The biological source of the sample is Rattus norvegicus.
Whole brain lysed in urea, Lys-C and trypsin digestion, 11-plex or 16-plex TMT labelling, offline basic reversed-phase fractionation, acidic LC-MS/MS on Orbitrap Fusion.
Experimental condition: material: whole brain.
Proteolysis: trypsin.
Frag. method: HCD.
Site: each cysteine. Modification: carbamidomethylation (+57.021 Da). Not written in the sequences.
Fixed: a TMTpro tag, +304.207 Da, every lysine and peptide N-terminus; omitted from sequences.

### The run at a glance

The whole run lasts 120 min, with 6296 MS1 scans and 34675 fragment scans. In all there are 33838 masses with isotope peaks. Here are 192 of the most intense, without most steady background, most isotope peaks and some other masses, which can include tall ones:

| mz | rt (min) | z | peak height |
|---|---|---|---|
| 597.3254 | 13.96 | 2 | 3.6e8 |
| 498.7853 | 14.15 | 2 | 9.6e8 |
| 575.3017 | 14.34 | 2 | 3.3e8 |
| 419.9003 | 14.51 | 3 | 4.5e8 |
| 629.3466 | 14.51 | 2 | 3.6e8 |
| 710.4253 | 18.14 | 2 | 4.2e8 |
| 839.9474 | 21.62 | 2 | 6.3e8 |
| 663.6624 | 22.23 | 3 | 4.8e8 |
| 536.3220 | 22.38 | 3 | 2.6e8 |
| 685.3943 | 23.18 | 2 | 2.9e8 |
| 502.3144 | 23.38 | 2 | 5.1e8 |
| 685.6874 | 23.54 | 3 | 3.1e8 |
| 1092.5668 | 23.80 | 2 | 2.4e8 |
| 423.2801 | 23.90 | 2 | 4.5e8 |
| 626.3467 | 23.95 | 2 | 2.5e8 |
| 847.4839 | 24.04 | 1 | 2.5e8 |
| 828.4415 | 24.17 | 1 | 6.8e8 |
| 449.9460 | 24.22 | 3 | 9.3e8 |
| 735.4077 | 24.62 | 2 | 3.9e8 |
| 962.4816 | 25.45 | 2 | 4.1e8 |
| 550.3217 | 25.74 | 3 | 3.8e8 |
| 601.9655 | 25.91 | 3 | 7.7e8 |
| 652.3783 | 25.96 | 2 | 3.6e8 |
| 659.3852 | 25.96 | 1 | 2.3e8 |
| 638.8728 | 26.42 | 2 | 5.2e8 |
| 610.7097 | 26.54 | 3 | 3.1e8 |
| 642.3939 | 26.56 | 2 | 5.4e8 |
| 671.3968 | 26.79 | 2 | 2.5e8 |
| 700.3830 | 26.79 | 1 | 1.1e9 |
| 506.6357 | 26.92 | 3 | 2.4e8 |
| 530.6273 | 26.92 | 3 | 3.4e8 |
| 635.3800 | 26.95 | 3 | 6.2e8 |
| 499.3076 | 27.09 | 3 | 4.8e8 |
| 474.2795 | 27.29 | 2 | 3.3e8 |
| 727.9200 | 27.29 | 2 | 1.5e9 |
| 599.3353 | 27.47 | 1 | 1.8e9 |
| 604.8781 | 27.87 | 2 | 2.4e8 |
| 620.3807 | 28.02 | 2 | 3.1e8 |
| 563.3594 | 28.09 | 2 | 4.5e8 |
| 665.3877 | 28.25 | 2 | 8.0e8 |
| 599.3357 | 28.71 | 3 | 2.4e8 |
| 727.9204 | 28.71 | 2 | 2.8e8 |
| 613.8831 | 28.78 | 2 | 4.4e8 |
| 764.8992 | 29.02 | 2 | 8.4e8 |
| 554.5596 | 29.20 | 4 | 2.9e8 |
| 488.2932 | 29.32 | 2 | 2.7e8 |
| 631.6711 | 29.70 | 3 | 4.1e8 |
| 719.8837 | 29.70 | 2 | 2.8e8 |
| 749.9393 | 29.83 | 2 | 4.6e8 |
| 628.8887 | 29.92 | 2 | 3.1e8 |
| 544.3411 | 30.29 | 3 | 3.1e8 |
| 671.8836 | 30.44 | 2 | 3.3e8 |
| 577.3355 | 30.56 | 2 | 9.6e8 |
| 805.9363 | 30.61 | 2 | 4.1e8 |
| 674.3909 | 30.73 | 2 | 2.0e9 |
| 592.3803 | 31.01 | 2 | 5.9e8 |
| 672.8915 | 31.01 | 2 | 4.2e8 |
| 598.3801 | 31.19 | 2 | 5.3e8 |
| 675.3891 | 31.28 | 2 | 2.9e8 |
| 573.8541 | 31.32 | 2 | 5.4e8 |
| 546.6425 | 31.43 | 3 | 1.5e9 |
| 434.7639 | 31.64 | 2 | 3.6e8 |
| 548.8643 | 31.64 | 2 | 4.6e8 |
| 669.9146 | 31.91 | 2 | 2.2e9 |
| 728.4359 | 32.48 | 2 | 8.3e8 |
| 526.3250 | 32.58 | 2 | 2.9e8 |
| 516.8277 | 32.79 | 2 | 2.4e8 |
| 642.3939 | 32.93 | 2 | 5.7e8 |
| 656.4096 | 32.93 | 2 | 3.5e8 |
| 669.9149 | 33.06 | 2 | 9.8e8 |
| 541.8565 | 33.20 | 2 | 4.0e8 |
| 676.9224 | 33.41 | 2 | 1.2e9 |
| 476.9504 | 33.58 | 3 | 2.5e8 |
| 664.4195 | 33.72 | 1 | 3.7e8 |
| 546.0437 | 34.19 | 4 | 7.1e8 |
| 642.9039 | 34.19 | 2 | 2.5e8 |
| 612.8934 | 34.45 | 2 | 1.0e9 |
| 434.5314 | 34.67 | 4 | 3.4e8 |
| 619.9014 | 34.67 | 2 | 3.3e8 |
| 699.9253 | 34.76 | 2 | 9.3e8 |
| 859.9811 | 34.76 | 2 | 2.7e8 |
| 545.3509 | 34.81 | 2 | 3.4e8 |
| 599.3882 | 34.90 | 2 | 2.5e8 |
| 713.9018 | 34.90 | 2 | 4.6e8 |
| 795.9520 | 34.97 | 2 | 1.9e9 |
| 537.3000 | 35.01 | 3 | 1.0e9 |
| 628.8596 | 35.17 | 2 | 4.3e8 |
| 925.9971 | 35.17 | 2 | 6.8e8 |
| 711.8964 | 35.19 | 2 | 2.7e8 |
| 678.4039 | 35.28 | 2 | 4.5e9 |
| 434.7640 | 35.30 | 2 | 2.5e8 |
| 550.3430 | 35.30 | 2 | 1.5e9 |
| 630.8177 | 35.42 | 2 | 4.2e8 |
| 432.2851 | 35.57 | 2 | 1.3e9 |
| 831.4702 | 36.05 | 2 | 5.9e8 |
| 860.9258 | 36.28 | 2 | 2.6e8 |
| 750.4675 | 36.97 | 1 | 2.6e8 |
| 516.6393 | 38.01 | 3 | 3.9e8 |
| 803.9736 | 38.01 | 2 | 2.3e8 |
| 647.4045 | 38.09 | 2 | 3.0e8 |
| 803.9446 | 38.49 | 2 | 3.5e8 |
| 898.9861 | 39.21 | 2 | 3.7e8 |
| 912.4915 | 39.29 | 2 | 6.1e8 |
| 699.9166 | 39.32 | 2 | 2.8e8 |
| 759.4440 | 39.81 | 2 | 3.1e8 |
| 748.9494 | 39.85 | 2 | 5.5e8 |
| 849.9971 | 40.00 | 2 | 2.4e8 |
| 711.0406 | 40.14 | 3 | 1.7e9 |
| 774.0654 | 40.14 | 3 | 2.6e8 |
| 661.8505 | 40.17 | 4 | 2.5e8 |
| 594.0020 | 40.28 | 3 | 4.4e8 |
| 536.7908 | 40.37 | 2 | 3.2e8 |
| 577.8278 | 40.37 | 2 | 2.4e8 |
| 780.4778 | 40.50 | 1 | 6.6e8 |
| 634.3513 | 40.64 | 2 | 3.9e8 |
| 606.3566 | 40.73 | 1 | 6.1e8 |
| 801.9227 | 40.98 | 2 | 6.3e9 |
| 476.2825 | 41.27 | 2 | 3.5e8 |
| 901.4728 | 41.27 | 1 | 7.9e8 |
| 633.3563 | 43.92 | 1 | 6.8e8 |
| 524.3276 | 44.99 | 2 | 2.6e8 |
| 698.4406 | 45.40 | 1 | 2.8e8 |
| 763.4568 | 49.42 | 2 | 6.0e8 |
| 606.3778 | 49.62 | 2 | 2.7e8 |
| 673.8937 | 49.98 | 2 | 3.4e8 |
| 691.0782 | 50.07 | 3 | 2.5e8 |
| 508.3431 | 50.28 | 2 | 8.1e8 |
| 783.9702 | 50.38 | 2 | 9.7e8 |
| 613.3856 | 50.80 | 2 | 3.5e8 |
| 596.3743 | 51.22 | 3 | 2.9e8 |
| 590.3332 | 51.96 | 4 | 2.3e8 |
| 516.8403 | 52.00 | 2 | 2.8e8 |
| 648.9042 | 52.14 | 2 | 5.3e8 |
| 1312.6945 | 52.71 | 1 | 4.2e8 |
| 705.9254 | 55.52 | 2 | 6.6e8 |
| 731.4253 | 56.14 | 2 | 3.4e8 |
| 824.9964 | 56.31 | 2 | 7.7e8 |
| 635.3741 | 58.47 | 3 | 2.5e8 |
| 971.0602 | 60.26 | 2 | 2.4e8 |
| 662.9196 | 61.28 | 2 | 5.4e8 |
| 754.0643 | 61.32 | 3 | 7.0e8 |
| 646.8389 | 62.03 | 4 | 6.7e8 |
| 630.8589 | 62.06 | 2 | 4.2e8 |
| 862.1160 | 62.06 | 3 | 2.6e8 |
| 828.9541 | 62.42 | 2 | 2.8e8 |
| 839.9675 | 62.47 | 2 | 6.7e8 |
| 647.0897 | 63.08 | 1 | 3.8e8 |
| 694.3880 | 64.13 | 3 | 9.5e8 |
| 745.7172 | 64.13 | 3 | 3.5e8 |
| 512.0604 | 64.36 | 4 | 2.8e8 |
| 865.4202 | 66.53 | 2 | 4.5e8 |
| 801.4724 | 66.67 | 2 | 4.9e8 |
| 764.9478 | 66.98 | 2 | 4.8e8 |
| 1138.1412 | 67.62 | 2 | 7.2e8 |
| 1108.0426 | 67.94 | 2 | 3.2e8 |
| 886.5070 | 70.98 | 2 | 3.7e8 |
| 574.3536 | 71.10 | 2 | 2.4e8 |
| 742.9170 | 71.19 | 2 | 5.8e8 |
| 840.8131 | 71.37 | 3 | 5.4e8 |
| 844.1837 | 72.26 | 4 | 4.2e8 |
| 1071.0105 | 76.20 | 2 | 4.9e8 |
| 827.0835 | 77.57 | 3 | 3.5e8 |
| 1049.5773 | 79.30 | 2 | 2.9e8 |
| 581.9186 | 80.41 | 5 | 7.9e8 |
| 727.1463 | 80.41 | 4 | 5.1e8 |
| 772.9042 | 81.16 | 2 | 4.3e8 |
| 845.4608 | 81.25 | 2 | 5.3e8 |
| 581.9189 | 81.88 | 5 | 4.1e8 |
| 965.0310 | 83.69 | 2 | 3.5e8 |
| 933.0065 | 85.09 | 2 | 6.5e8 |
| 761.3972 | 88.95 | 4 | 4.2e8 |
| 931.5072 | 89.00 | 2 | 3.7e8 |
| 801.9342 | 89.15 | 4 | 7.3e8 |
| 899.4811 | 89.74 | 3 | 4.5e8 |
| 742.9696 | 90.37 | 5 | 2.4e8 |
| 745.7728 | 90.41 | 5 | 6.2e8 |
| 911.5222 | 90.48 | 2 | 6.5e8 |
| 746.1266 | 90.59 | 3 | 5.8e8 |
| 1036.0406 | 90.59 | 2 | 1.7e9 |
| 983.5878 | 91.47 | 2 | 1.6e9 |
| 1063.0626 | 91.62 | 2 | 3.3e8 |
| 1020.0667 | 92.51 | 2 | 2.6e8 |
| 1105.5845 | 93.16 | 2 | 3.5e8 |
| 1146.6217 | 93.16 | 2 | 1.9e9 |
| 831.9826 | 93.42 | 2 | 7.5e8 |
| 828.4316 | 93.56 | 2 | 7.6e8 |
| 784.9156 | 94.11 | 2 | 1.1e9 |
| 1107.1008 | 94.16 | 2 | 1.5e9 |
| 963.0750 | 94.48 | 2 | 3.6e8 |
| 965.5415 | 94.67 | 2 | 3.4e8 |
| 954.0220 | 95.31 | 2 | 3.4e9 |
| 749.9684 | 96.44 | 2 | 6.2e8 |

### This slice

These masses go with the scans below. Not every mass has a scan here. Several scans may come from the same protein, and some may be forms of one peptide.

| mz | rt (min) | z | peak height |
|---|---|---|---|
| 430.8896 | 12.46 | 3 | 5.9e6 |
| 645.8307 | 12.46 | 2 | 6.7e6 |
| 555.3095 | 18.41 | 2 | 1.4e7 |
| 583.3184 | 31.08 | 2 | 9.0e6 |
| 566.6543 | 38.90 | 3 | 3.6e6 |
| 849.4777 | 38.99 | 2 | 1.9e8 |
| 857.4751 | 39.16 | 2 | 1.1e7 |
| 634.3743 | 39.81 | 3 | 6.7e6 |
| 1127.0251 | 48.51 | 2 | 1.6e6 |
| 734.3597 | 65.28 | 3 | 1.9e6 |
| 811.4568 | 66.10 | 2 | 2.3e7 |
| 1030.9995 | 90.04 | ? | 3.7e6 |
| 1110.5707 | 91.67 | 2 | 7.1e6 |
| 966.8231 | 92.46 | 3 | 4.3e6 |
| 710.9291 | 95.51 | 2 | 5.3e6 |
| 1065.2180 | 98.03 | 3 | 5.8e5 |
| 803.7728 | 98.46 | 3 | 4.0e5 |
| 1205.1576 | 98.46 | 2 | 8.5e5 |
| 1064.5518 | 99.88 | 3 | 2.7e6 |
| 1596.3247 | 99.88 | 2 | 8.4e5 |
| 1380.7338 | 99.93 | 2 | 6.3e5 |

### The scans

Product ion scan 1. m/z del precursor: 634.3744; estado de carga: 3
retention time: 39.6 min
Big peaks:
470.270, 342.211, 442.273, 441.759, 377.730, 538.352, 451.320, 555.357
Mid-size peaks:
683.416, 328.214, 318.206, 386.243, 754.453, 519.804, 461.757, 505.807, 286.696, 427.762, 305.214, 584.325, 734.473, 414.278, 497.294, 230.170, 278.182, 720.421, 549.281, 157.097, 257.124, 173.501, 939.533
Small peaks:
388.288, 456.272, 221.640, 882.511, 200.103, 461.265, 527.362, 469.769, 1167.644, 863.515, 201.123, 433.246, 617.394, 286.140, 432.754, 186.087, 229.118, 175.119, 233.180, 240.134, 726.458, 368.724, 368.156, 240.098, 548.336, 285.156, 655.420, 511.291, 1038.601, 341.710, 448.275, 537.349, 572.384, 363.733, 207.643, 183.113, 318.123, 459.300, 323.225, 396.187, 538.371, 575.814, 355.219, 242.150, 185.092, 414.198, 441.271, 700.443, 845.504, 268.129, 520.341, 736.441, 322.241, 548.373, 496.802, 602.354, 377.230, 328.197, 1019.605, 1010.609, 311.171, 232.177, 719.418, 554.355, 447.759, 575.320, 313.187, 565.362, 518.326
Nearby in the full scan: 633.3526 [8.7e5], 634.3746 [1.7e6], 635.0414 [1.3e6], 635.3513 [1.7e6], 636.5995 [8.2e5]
Assigned peaks:
157.10  GV internal
185.09  PS internal
186.09  QG internal
200.10  QA internal
201.12  VE-CO internal
221.64  b1 2+
229.12  VE internal
242.15  LQ internal
257.12  AQG internal
268.13  GVE-H2O internal
278.18  b2 2+
285.16  QGV internal
286.14  GVE internal
305.21  intact tag
313.19  LQA internal
318.21  y3 2+
342.21  b3 2+
368.72  b4-H2O 2+
377.73  b4 2+
414.20  QGVE internal
414.28  a1
432.75  b5-H2O 2+
433.25  b5-NH3 2+
441.76  b5 2+
442.27  b1
451.32  y1
461.27  b6-H2O 2+
461.76  b6-NH3 2+
470.27  b6 2+
511.29  b7-NH3 2+
519.80  b7 2+
520.34  y2-H2O
527.36  a2
537.35  b2-H2O
538.35  y2
555.36  b2
575.32  b8-H2O 2+
575.81  b8-NH3 2+
584.33  b8 2+
617.39  y3-H2O
655.42  a3
683.42  b3
726.46  a4
734.47  y4
736.44  b4-H2O
754.45  b4
845.50  y5-H2O
863.52  y5
882.51  b5
939.53  b6
1010.61  a7
1019.61  y7
1038.60  b7
1167.64  b8
First choice: HLQAQGVEVPSK
Chance of being right: 99%

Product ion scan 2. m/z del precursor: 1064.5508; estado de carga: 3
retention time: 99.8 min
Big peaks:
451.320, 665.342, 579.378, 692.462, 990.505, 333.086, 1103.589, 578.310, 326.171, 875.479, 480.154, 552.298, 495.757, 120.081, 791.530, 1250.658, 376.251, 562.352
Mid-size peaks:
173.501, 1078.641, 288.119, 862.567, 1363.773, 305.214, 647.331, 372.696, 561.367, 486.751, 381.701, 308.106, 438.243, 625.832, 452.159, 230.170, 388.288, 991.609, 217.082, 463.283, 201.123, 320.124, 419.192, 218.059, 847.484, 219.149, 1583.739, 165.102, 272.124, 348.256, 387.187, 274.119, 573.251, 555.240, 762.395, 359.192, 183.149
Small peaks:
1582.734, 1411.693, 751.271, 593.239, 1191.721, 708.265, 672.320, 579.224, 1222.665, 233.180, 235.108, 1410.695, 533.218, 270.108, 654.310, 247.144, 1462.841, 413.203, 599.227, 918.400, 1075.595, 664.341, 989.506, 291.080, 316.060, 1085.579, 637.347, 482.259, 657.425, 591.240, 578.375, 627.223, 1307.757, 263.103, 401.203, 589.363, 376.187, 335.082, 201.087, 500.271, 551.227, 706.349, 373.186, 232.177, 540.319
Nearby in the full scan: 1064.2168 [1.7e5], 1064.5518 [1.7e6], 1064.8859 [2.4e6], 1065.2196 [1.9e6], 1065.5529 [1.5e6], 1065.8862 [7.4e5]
Assigned peaks:
120.08  Imm-F
201.09  EA internal
201.12  IS internal
217.08  SE internal
218.06  CG internal
219.15  FV-CO internal
235.11  DF-CO internal
247.14  FV internal
263.10  DF internal
270.11  SEA-H2O internal
272.12  VGD internal
288.12  SEA internal
305.21  intact tag
308.11  FC internal
320.12  GDF internal
326.17  PID internal
333.09  CGD internal
348.26  a1
376.19  DLF internal
376.25  b1
387.19  SEAV internal
401.20  ISEA internal
413.20  DSPI internal
419.19  GDFV internal
451.32  y1
463.28  b2
480.15  FCGD internal
561.37  y2-H2O
562.35  y2-NH3
578.31  b3
579.38  y2
637.35  a4
647.33  b4-H2O
665.34  b4
692.46  y3
762.40  b5
791.53  y4
847.48  a6
862.57  y5
875.48  b6
990.51  b7
991.61  y6
1075.60  a8
1078.64  y7
1085.58  b8-H2O
1103.59  b8
1191.72  y8
1222.67  a9
1250.66  b9
1363.77  y10
1410.70  b10
1411.69  b10 M+1
1462.84  y11
1582.73  b12
1583.74  b12 M+1
First choice: ASDSPIDLFCGDFVGDISEAVIQK
Chance of being right: 99%

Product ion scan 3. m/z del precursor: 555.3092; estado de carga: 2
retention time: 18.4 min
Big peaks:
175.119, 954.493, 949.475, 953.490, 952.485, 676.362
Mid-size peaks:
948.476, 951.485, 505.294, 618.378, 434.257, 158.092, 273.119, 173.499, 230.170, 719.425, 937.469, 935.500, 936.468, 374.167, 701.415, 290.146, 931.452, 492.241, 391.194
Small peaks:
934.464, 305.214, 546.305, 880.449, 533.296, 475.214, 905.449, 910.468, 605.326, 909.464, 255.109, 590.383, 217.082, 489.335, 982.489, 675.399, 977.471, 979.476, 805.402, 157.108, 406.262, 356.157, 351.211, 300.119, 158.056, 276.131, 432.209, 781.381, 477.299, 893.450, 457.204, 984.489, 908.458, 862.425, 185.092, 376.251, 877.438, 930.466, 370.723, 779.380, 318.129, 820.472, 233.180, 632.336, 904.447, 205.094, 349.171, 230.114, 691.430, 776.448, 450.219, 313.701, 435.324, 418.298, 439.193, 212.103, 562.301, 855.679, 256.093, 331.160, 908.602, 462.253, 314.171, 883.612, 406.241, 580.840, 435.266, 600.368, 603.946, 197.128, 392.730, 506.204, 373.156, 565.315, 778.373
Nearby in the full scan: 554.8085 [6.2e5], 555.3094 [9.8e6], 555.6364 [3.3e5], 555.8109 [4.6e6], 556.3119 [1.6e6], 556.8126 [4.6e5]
Assigned peaks:
157.11  y1-H2O
158.09  y1-NH3
175.12  y1
217.08  TD internal
273.12  y2-NH3
290.15  y2
300.12  TTD-H2O internal
305.21  intact tag
318.13  TTD internal
374.17  y3-NH3
391.19  y3
406.26  a1
434.26  b1
475.21  y4-NH3
477.30  a2
492.24  y4
505.29  b2
546.31  prec-H2O 2+
590.38  a3
600.37  b3-H2O
605.33  y5
618.38  b3
676.36  y6
691.43  a4
701.42  b4-H2O
719.43  b4
820.47  b5
935.50  b6
First choice: EALTTDR
Chance of being right: 99%

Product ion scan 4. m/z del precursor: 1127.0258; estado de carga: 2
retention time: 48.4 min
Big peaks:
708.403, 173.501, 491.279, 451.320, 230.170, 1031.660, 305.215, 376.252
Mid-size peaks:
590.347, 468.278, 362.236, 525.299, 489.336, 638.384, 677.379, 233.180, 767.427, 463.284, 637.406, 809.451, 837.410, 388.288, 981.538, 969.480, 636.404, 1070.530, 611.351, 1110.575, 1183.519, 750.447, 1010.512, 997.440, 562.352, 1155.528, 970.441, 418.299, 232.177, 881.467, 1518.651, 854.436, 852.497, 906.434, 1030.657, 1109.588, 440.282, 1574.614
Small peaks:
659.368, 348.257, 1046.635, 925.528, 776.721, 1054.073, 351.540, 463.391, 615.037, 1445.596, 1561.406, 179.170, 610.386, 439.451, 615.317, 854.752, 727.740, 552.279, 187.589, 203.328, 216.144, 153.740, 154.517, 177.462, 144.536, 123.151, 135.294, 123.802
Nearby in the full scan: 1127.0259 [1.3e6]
Assigned peaks:
305.22  intact tag
362.24  b1
451.32  y1
463.28  a2
491.28  b2
562.35  a3
590.35  b3
611.35  y2
659.37  b4-H2O
677.38  b4
708.40  y3
809.45  y4
837.41  b5
969.48  y5
997.44  b6
1070.53  y6
1155.53  a7
1183.52  b7
First choice: GEVSCCWTCTPCK
Chance of being right: 99%

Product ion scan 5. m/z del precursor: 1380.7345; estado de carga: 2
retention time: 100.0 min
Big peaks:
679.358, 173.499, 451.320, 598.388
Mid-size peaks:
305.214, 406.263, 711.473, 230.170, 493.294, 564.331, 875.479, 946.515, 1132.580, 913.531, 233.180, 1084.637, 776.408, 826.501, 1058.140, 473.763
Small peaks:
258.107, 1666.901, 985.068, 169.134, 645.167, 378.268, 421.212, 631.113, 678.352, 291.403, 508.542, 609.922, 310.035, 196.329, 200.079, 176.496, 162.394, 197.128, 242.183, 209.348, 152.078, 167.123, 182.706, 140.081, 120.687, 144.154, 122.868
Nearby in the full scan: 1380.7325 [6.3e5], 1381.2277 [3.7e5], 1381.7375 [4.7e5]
Assigned peaks:
169.13  PV-CO internal
197.13  PV internal
258.11  AAD internal
305.21  intact tag
378.27  a1
406.26  b1
451.32  y1
493.29  b2
564.33  b3
598.39  y2
679.36  b4
711.47  y3
776.41  b5
826.50  y4
875.48  b6
913.53  y5
946.52  b7
1132.58  b9
First choice: TSADPVAADLEMATGLSDIFK
Chance of being right: 99%

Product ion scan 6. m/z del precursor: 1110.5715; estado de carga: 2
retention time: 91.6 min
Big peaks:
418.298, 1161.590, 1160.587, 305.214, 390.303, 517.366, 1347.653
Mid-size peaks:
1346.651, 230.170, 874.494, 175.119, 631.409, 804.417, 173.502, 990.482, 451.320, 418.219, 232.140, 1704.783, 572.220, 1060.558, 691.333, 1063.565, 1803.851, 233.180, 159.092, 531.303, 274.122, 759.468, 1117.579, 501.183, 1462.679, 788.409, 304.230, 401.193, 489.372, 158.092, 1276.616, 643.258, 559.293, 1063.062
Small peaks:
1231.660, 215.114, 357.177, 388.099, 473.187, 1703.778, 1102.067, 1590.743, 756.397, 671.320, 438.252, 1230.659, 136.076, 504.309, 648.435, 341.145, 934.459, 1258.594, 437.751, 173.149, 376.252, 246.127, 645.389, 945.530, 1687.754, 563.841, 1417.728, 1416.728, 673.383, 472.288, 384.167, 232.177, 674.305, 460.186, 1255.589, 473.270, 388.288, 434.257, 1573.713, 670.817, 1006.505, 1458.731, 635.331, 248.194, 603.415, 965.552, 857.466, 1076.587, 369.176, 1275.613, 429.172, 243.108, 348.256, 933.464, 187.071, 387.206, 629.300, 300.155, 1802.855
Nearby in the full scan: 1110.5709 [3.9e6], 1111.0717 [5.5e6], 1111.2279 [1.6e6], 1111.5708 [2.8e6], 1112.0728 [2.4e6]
Assigned peaks:
158.09  y1-NH3
159.09  Imm-W
175.12  y1
187.07  DA internal
215.11  y2-NH3
232.14  y2
243.11  NQ internal
246.13  IC-CO internal
274.12  IC internal
300.16  IGE internal
305.21  intact tag
357.18  ADGI internal
387.21  ICL internal
390.30  a1
401.19  y3-NH3
418.22  y3
418.30  b1
429.17  NQDA internal
460.19  GEIC internal
489.37  a2
517.37  b2
531.30  y4
603.42  a3
629.30  y11-H2O 2+
631.41  b3
674.31  y5-NH3
691.33  y5
759.47  b4
804.42  y6
857.47  b5-NH3
874.49  b5
933.46  y7
945.53  b6
990.48  y8
1060.56  b7
1102.07  prec-NH3 2+
1117.58  b8
1160.59  y10
1161.59  y10 M+1
1230.66  b9
1231.66  b9 M+1
1258.59  y11-NH3
1275.61  y11
1346.65  y12
1416.73  b11
1417.73  b11 M+1
1703.78  y15
1802.86  y16
First choice: LVNQDADGIGEICLWGR
Chance of being right: 99%

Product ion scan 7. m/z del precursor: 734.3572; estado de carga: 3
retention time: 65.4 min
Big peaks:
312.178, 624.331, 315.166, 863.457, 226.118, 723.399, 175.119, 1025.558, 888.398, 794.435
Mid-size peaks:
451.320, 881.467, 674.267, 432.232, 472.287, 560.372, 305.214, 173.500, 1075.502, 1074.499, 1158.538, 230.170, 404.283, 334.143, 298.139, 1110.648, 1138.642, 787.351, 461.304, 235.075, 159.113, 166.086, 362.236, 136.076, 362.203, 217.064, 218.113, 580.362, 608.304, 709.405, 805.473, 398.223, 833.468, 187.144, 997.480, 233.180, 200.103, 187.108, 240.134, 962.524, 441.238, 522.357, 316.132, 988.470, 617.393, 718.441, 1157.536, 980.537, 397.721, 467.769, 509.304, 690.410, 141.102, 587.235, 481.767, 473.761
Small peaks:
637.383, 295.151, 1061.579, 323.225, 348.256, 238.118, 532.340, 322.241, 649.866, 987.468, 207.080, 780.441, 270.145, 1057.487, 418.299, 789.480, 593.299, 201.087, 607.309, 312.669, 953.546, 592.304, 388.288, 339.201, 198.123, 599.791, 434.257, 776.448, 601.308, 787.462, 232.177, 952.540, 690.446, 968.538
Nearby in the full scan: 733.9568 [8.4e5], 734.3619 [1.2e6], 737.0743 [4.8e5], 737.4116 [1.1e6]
Assigned peaks:
175.12  y1
295.15  y2-NH3
305.21  intact tag
312.18  y2
316.13  SVM[+15.9949]-H2O internal
334.14  SVM[+15.9949] internal
362.24  b1
509.30  b2
587.24  y4
624.33  b3
674.27  y5
723.40  b4
787.35  y6
794.44  b5
863.46  b6-H2O
881.47  b6
888.40  y7
952.54  a7
953.55  a7 M+1
962.52  b7-H2O
980.54  b7
987.47  y8
1074.50  y9
1075.50  y9 M+1
1157.54  y10-CH4SO
First choice: GFDVASVM[+15.9949]SVTLSCDHR
Chance of being right: 99%

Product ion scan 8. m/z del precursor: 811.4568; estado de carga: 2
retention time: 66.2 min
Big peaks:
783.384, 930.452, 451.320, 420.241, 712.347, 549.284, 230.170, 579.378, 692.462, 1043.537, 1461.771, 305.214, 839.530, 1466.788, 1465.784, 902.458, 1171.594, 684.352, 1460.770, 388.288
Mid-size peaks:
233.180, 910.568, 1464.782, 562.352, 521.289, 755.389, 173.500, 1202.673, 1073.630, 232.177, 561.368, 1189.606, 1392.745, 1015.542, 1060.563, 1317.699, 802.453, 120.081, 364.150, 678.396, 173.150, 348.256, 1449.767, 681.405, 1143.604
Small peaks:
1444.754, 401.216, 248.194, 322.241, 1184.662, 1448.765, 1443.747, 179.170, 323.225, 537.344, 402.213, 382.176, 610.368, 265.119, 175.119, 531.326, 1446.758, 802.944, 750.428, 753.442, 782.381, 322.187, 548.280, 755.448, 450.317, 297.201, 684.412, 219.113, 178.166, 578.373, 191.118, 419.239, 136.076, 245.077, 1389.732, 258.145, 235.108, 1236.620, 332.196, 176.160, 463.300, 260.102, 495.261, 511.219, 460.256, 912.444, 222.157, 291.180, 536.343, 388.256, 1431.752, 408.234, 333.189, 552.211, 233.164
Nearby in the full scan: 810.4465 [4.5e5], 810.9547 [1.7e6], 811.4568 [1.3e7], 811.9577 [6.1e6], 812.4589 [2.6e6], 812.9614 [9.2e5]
Assigned peaks:
120.08  Imm-F
136.08  Imm-Y
191.12  AF-CO internal
219.11  AF internal
235.11  YA internal
305.21  intact tag
332.20  AFL internal
364.15  EYA internal
382.18  YAF internal
420.24  b1
451.32  y1
460.26  AFLQ internal
495.26  YAFL internal
511.22  EYAF internal
521.29  a2
549.28  b2
561.37  y2-H2O
562.35  y2-NH3
579.38  y2
684.35  a3
692.46  y3
712.35  b3
755.39  a4
783.38  b4
802.45  prec-H2O 2+
802.94  prec-NH3 2+
839.53  y4
902.46  a5
910.57  y5
912.44  b5-H2O
930.45  b5
1015.54  a6
1043.54  b6
1073.63  y6
1143.60  a7
1171.59  b7
1184.66  y7-H2O
1202.67  y7
First choice: DEYAFLQK
Chance of being right: 99%

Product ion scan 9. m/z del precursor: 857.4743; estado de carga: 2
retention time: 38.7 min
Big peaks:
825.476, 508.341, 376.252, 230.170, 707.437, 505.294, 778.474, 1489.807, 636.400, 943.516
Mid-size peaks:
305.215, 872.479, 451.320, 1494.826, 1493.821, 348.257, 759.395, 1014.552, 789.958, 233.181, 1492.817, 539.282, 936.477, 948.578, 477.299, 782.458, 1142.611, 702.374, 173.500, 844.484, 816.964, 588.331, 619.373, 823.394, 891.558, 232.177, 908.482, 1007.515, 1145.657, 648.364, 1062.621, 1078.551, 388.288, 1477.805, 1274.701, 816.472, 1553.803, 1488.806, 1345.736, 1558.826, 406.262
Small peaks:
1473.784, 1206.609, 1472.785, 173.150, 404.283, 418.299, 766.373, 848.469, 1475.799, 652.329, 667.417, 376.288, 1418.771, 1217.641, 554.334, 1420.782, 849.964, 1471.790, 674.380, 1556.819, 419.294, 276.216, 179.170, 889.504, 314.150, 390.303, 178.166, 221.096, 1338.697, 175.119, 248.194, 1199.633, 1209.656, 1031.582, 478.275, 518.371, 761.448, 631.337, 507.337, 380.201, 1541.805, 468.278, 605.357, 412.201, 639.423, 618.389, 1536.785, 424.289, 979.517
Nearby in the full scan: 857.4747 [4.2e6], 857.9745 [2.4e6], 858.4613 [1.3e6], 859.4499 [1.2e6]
Assigned peaks:
305.22  intact tag
348.26  a1
376.25  b1
451.32  y1
477.30  a2
505.29  b2
508.34  y2
588.33  b3-CH4SO
618.39  y3-H2O
619.37  y3-NH3
636.40  y3
652.33  b3
702.37  b4-CH4SO
707.44  y4
759.40  b5-CH4SO
761.45  y5-NH3
766.37  b4
778.47  y5
823.39  b5
825.48  prec-CH4SO 2+
848.47  prec-H2O 2+
872.48  b6-CH4SO
891.56  y6
908.48  a6
936.48  b6
943.52  b7-CH4SO
948.58  y7
979.52  a7
1007.52  b7
1014.55  b8-CH4SO
1062.62  y8
1078.55  b8
1142.61  b9-CH4SO
1145.66  y9-CH4SO
1199.63  b10-CH4SO
1206.61  b9
1209.66  y9
1274.70  y10-CH4SO
1338.70  y10
First choice: AEM[+15.9949]NGLAAQGK
Chance of being right: 99%

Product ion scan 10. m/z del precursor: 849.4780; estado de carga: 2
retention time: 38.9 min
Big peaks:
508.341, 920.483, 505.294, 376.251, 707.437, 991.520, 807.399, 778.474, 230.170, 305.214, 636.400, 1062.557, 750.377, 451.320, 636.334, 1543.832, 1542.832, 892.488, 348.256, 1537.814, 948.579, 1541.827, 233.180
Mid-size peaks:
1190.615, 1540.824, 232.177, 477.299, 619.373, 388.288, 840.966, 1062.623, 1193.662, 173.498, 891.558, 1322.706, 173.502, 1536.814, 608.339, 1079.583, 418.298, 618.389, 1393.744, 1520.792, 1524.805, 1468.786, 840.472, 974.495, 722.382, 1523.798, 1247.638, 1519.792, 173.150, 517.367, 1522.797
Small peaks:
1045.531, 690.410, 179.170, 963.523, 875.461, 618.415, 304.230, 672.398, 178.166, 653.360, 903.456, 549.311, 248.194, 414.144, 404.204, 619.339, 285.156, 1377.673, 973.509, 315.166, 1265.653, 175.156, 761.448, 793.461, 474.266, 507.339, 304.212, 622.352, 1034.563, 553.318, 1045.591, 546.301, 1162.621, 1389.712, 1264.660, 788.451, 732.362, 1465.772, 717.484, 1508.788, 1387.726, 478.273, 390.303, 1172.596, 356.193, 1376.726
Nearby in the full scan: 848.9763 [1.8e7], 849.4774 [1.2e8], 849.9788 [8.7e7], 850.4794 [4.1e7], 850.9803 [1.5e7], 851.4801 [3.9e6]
Relative to scan 9, the neutral mass is about 15.99 Da lighter. Recurring here: that scan's y1, y2, y3, y4, y5, y6, y7 and y8. Shifted by that mass: that scan's b3 to 636.33, b4 to 750.38, b5 to 807.40, b6 to 920.48, b7 to 991.52.
Assigned peaks:
285.16  NGL internal
305.21  intact tag
348.26  a1
356.19  NGLA internal
376.25  b1
451.32  y1
477.30  a2
505.29  b2
508.34  y2
608.34  a3
618.39  y3-H2O
619.37  y3-NH3
636.33  b3
636.40  y3
690.41  y4-NH3
707.44  y4
722.38  a4
732.36  b4-H2O
750.38  b4
761.45  y5-NH3
778.47  y5
807.40  b5
840.47  prec-H2O 2+
840.97  prec-NH3 2+
891.56  y6
892.49  a6
903.46  b6-NH3
920.48  b6
948.58  y7
963.52  a7
973.51  b7-H2O
974.50  b7-NH3
991.52  b7
1034.56  a8
1045.53  b8-NH3
1045.59  y8-NH3
1062.56  b8
1062.62  y8
1162.62  a9
1172.60  b9-H2O
1190.62  b9
1193.66  y9
1247.64  b10
1322.71  y10
First choice: AEMNGLAAQGK
Chance of being right: 99%

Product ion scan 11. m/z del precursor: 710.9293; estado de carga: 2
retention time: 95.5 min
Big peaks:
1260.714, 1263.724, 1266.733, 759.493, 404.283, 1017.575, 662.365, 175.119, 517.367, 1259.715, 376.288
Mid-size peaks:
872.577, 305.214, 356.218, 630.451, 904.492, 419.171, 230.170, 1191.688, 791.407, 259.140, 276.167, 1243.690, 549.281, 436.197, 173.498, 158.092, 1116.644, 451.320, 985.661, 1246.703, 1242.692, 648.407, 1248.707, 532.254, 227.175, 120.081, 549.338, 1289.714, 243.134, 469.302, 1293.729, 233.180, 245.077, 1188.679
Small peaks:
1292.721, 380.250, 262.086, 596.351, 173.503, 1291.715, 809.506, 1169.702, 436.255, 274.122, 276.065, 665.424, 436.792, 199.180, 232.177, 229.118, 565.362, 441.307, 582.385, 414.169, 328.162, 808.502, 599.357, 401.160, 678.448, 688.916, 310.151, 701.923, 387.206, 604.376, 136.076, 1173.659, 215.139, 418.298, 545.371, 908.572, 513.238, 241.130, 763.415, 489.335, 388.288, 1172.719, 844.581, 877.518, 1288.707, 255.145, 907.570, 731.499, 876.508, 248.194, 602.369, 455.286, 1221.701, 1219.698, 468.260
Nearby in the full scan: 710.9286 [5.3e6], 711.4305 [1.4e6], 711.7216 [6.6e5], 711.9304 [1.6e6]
Assigned peaks:
158.09  y1-NH3
175.12  y1
199.18  LI-CO internal
215.14  IE-CO internal
227.18  LI internal
243.13  IE internal
259.14  y2-NH3
262.09  CT internal
274.12  LC internal
276.17  y2
305.21  intact tag
356.22  LIE internal
376.29  a1
387.21  y6-H2O 2+
404.28  b1
419.17  y3-NH3
436.20  y3
469.30  LIEI internal
517.37  b2
532.25  y4-NH3
549.28  y4
630.45  b3
662.37  y5
701.92  prec-H2O 2+
731.50  a4
759.49  b4
791.41  y6
844.58  a5
872.58  b5
904.49  y7
985.66  b6
1017.58  y8
First choice: VLIEILCTR
Chance of being right: 99%

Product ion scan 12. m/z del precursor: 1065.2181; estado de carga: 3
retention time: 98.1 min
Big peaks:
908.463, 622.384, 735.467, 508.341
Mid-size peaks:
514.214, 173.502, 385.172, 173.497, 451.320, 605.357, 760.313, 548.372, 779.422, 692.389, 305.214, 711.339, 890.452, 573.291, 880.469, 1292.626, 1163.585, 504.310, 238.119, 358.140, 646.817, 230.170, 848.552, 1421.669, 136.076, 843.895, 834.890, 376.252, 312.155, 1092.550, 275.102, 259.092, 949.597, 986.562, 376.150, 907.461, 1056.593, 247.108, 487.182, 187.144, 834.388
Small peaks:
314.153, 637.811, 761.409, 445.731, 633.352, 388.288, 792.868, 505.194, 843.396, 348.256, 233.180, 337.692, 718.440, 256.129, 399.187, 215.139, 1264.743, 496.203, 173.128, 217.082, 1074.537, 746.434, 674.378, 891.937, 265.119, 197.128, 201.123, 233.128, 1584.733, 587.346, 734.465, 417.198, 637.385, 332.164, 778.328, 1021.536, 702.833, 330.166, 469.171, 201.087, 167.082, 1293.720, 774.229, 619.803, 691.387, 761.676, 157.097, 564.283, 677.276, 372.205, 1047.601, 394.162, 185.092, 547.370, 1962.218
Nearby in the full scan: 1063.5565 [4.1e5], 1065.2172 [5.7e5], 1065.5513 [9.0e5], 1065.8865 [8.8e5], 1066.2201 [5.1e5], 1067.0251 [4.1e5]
Assigned peaks:
136.08  Imm-Y
157.10  PS-CO internal
167.08  PS-H2O internal
173.13  SI-CO internal
185.09  PS internal
187.14  TL-CO internal
197.13  TL-H2O internal
201.09  AE internal
201.12  SI internal
215.14  TL internal
217.08  SE internal
238.12  PSA-H2O internal
247.11  YT-H2O internal
256.13  PSA internal
259.09  EE internal
265.12  YT internal
305.21  intact tag
312.16  IDT-H2O internal
314.15  LMS-H2O internal
330.17  IDT internal
332.16  LMS internal
348.26  a1
376.15  EYT-H2O internal
376.25  b1
385.17  EPSA internal
394.16  EYT internal
417.20  SIDT internal
451.32  y1
504.31  b2
508.34  y2
514.21  PSAEE internal
587.35  b3-H2O
605.36  b3
622.38  y3
674.38  b4-H2O
677.28  PSAEEY internal
692.39  b4
718.44  y4-NH3
735.47  y4
761.41  b5-H2O
779.42  b5
848.55  y5
880.47  a6
890.45  b6-H2O
908.46  b6
949.60  y6
1047.60  y7-NH3
1074.54  b8-H2O
1092.55  b8
1163.59  b9
1264.74  y9
1292.63  b10
1421.67  b11
1584.73  b12
First choice: AQTSSEPSAEEYTLMSIDTIINGK
Chance of being right: 99%

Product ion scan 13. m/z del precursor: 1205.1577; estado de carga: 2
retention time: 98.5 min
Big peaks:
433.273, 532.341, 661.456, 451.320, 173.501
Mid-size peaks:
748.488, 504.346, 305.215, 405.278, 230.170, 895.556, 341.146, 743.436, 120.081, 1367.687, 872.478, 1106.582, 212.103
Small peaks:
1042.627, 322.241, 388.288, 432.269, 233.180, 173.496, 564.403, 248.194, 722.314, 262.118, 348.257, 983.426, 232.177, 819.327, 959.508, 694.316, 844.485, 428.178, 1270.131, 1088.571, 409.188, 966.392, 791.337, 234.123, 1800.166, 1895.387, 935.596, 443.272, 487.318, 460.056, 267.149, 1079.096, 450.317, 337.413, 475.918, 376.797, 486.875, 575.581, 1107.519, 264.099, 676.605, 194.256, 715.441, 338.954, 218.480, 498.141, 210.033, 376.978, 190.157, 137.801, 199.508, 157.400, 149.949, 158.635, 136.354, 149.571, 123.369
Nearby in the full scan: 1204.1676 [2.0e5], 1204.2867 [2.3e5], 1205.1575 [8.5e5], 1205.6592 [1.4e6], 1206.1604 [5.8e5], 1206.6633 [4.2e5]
Assigned peaks:
120.08  Imm-F
212.10  PN internal
234.12  FN-CO internal
262.12  FN internal
305.22  intact tag
341.15  PNE internal
405.28  a1
409.19  FFN internal
428.18  PNES internal
433.27  b1
451.32  y1
504.35  a2
532.34  b2
564.40  y2
661.46  y3
715.44  a4
722.31  PNESFF internal
743.44  b4
748.49  y4
844.49  a5
872.48  b5
895.56  y5
959.51  b6
1042.63  y6
1088.57  b7-H2O
1106.58  b7
1367.69  b9
First choice: QVPNESFFNFFSPLK
Chance of being right: 99%

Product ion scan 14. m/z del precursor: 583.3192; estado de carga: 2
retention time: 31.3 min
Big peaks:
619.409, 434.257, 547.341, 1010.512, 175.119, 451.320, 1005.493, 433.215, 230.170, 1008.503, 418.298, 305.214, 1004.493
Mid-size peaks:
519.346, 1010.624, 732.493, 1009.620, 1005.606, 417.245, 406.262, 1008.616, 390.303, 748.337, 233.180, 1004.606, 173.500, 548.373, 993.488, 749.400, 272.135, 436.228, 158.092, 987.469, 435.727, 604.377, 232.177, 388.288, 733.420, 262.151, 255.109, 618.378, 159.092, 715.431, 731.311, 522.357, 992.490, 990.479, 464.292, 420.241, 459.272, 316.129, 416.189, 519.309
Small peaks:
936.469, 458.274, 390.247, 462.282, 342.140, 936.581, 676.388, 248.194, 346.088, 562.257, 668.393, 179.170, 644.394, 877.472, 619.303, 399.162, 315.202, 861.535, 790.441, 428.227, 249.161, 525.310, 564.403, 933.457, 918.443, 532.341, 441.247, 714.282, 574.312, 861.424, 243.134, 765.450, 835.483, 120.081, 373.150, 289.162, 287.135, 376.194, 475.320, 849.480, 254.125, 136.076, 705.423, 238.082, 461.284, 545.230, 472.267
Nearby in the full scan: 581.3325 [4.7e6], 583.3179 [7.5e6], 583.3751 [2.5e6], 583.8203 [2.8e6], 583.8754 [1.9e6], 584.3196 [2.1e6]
Assigned peaks:
158.09  y1-NH3
159.09  Imm-W
175.12  y1
272.14  y2-NH3
289.16  y2
305.21  intact tag
376.19  y3
390.30  a1
416.19  y4-NH3
418.30  b1
433.22  y4
545.23  y5-NH3
562.26  y5
574.31  prec-H2O 2+
604.38  b2
705.42  a3
731.31  y6-NH3
733.42  b3
748.34  y6
790.44  b4
849.48  a5
877.47  b5
First choice: IWEGSNR
Chance of being right: 99%

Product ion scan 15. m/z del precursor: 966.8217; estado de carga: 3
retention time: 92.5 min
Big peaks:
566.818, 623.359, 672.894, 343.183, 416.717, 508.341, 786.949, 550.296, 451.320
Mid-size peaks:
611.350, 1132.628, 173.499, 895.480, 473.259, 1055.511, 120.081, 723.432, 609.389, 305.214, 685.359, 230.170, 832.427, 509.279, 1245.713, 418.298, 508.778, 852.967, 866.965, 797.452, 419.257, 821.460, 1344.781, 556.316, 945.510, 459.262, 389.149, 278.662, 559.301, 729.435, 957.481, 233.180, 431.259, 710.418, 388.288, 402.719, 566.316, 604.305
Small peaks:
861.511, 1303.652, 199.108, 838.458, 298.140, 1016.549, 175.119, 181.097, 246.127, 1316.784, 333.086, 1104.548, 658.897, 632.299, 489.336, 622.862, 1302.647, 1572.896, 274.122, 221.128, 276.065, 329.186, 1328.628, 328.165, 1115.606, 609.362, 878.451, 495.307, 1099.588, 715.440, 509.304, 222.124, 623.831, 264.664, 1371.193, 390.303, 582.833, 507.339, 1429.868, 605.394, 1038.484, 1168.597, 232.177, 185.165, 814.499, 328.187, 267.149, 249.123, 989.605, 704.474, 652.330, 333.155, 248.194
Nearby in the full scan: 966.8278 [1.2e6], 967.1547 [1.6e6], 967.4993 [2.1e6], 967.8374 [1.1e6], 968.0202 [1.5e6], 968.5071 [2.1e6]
Assigned peaks:
120.08  Imm-F
278.66  b2 2+
305.21  intact tag
333.16  FGQ internal
343.18  b3 2+
416.72  b4 2+
419.26  b1
451.32  y1
473.26  b5 2+
508.78  b6 2+
509.28  b6 2+ M+1
550.30  b7-H2O 2+
556.32  b2
559.30  b7 2+
611.35  y2
623.83  b8-H2O 2+
685.36  b3
710.42  y3
797.45  y4
832.43  b4
945.51  b5
957.48  y5
1016.55  b6
1099.59  b7-H2O
1104.55  y6
1302.65  y8
1303.65  y8 M+1
First choice: NHEFIATFFGQPTFCSVCK
Chance of being right: 99%

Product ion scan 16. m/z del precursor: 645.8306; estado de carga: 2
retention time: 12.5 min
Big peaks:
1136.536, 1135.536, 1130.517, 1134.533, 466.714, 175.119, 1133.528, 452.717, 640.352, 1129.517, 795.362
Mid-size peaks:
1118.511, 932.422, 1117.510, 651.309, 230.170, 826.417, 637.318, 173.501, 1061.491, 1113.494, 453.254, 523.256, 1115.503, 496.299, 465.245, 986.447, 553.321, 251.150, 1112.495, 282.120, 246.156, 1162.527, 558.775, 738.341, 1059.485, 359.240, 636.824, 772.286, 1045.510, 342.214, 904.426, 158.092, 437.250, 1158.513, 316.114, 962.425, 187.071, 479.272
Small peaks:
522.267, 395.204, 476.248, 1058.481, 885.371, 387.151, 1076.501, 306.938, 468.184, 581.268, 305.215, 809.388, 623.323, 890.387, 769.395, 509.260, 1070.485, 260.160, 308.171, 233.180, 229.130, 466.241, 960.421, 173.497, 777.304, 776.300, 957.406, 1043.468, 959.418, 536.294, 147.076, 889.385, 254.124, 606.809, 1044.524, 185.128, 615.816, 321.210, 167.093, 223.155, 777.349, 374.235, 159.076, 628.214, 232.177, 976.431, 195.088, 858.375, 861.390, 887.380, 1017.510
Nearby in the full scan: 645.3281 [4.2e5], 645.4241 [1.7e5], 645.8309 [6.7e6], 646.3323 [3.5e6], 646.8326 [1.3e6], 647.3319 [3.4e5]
Assigned peaks:
158.09  y1-NH3
175.12  y1
229.13  y2-NH3
246.16  y2
282.12  SGH internal
305.22  intact tag
308.17  GHL internal
342.21  y3-NH3
359.24  y3
395.20  SGHL internal
437.25  a1
465.25  b1
466.71  b6 2+
479.27  y4-NH3
496.30  y4
522.27  b2
523.26  b7 2+
536.29  y5-NH3
553.32  y5
558.78  b8 2+
636.82  prec-H2O 2+
637.32  prec-NH3 2+
640.35  y6
651.31  b3
738.34  b4
769.40  y7
777.35  b5-H2O
795.36  b5
809.39  y8-NH3
826.42  y8
904.43  a6
932.42  b6
1017.51  a7
1045.51  b7
First choice: CGESGHLAR
Chance of being right: 99%

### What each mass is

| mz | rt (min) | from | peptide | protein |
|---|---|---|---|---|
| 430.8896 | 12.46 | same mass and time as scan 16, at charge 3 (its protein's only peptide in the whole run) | CGESGHLAR | Cnbp (rests on one peptide) |
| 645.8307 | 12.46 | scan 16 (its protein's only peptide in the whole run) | CGESGHLAR | Cnbp (rests on one peptide) |
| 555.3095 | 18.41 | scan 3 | EALTTDR | Prkcd |
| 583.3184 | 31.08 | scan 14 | IWEGSNR | Prkcd |
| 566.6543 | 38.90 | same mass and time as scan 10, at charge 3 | AEMNGLAAQGK | Aldoc |
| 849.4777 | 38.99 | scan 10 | AEMNGLAAQGK | Aldoc |
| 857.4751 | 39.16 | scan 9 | AEM[+15.9949]NGLAAQGK | Aldoc |
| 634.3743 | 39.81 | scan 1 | HLQAQGVEVPSK | Eif5b |
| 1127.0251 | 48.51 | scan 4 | GEVSCCWTCTPCK | Grm5 |
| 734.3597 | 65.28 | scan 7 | GFDVASVM[+15.9949]SVTLSCDHR | Dlat |
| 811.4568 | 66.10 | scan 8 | DEYAFLQK | Dnm1l |
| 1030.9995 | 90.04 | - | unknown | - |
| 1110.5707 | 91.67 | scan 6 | LVNQDADGIGEICLWGR | Acsbg1 |
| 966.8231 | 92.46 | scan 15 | NHEFIATFFGQPTFCSVCK | Prkcd |
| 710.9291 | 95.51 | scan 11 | VLIEILCTR | Anxa7 |
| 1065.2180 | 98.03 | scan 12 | AQTSSEPSAEEYTLMSIDTIINGK | Gclc |
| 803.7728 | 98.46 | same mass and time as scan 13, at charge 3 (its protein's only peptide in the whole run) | QVPNESFFNFFSPLK | Nap1l4 (rests on one peptide) |
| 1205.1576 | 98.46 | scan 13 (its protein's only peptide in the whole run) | QVPNESFFNFFSPLK | Nap1l4 (rests on one peptide) |
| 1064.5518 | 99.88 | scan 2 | ASDSPIDLFCGDFVGDISEAVIQK | Gda |
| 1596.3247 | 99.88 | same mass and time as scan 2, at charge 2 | ASDSPIDLFCGDFVGDISEAVIQK | Gda |
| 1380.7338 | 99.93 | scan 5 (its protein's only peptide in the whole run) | TSADPVAADLEMATGLSDIFK | Ccdc127 (rests on one peptide) |

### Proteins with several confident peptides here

- Scans 3, 14 and 15: 3 peptides of Protein kinase C delta type (Prkcd, P09215). These scans cover residues 34-40, 158-176 and 335-341 of its 673 residues.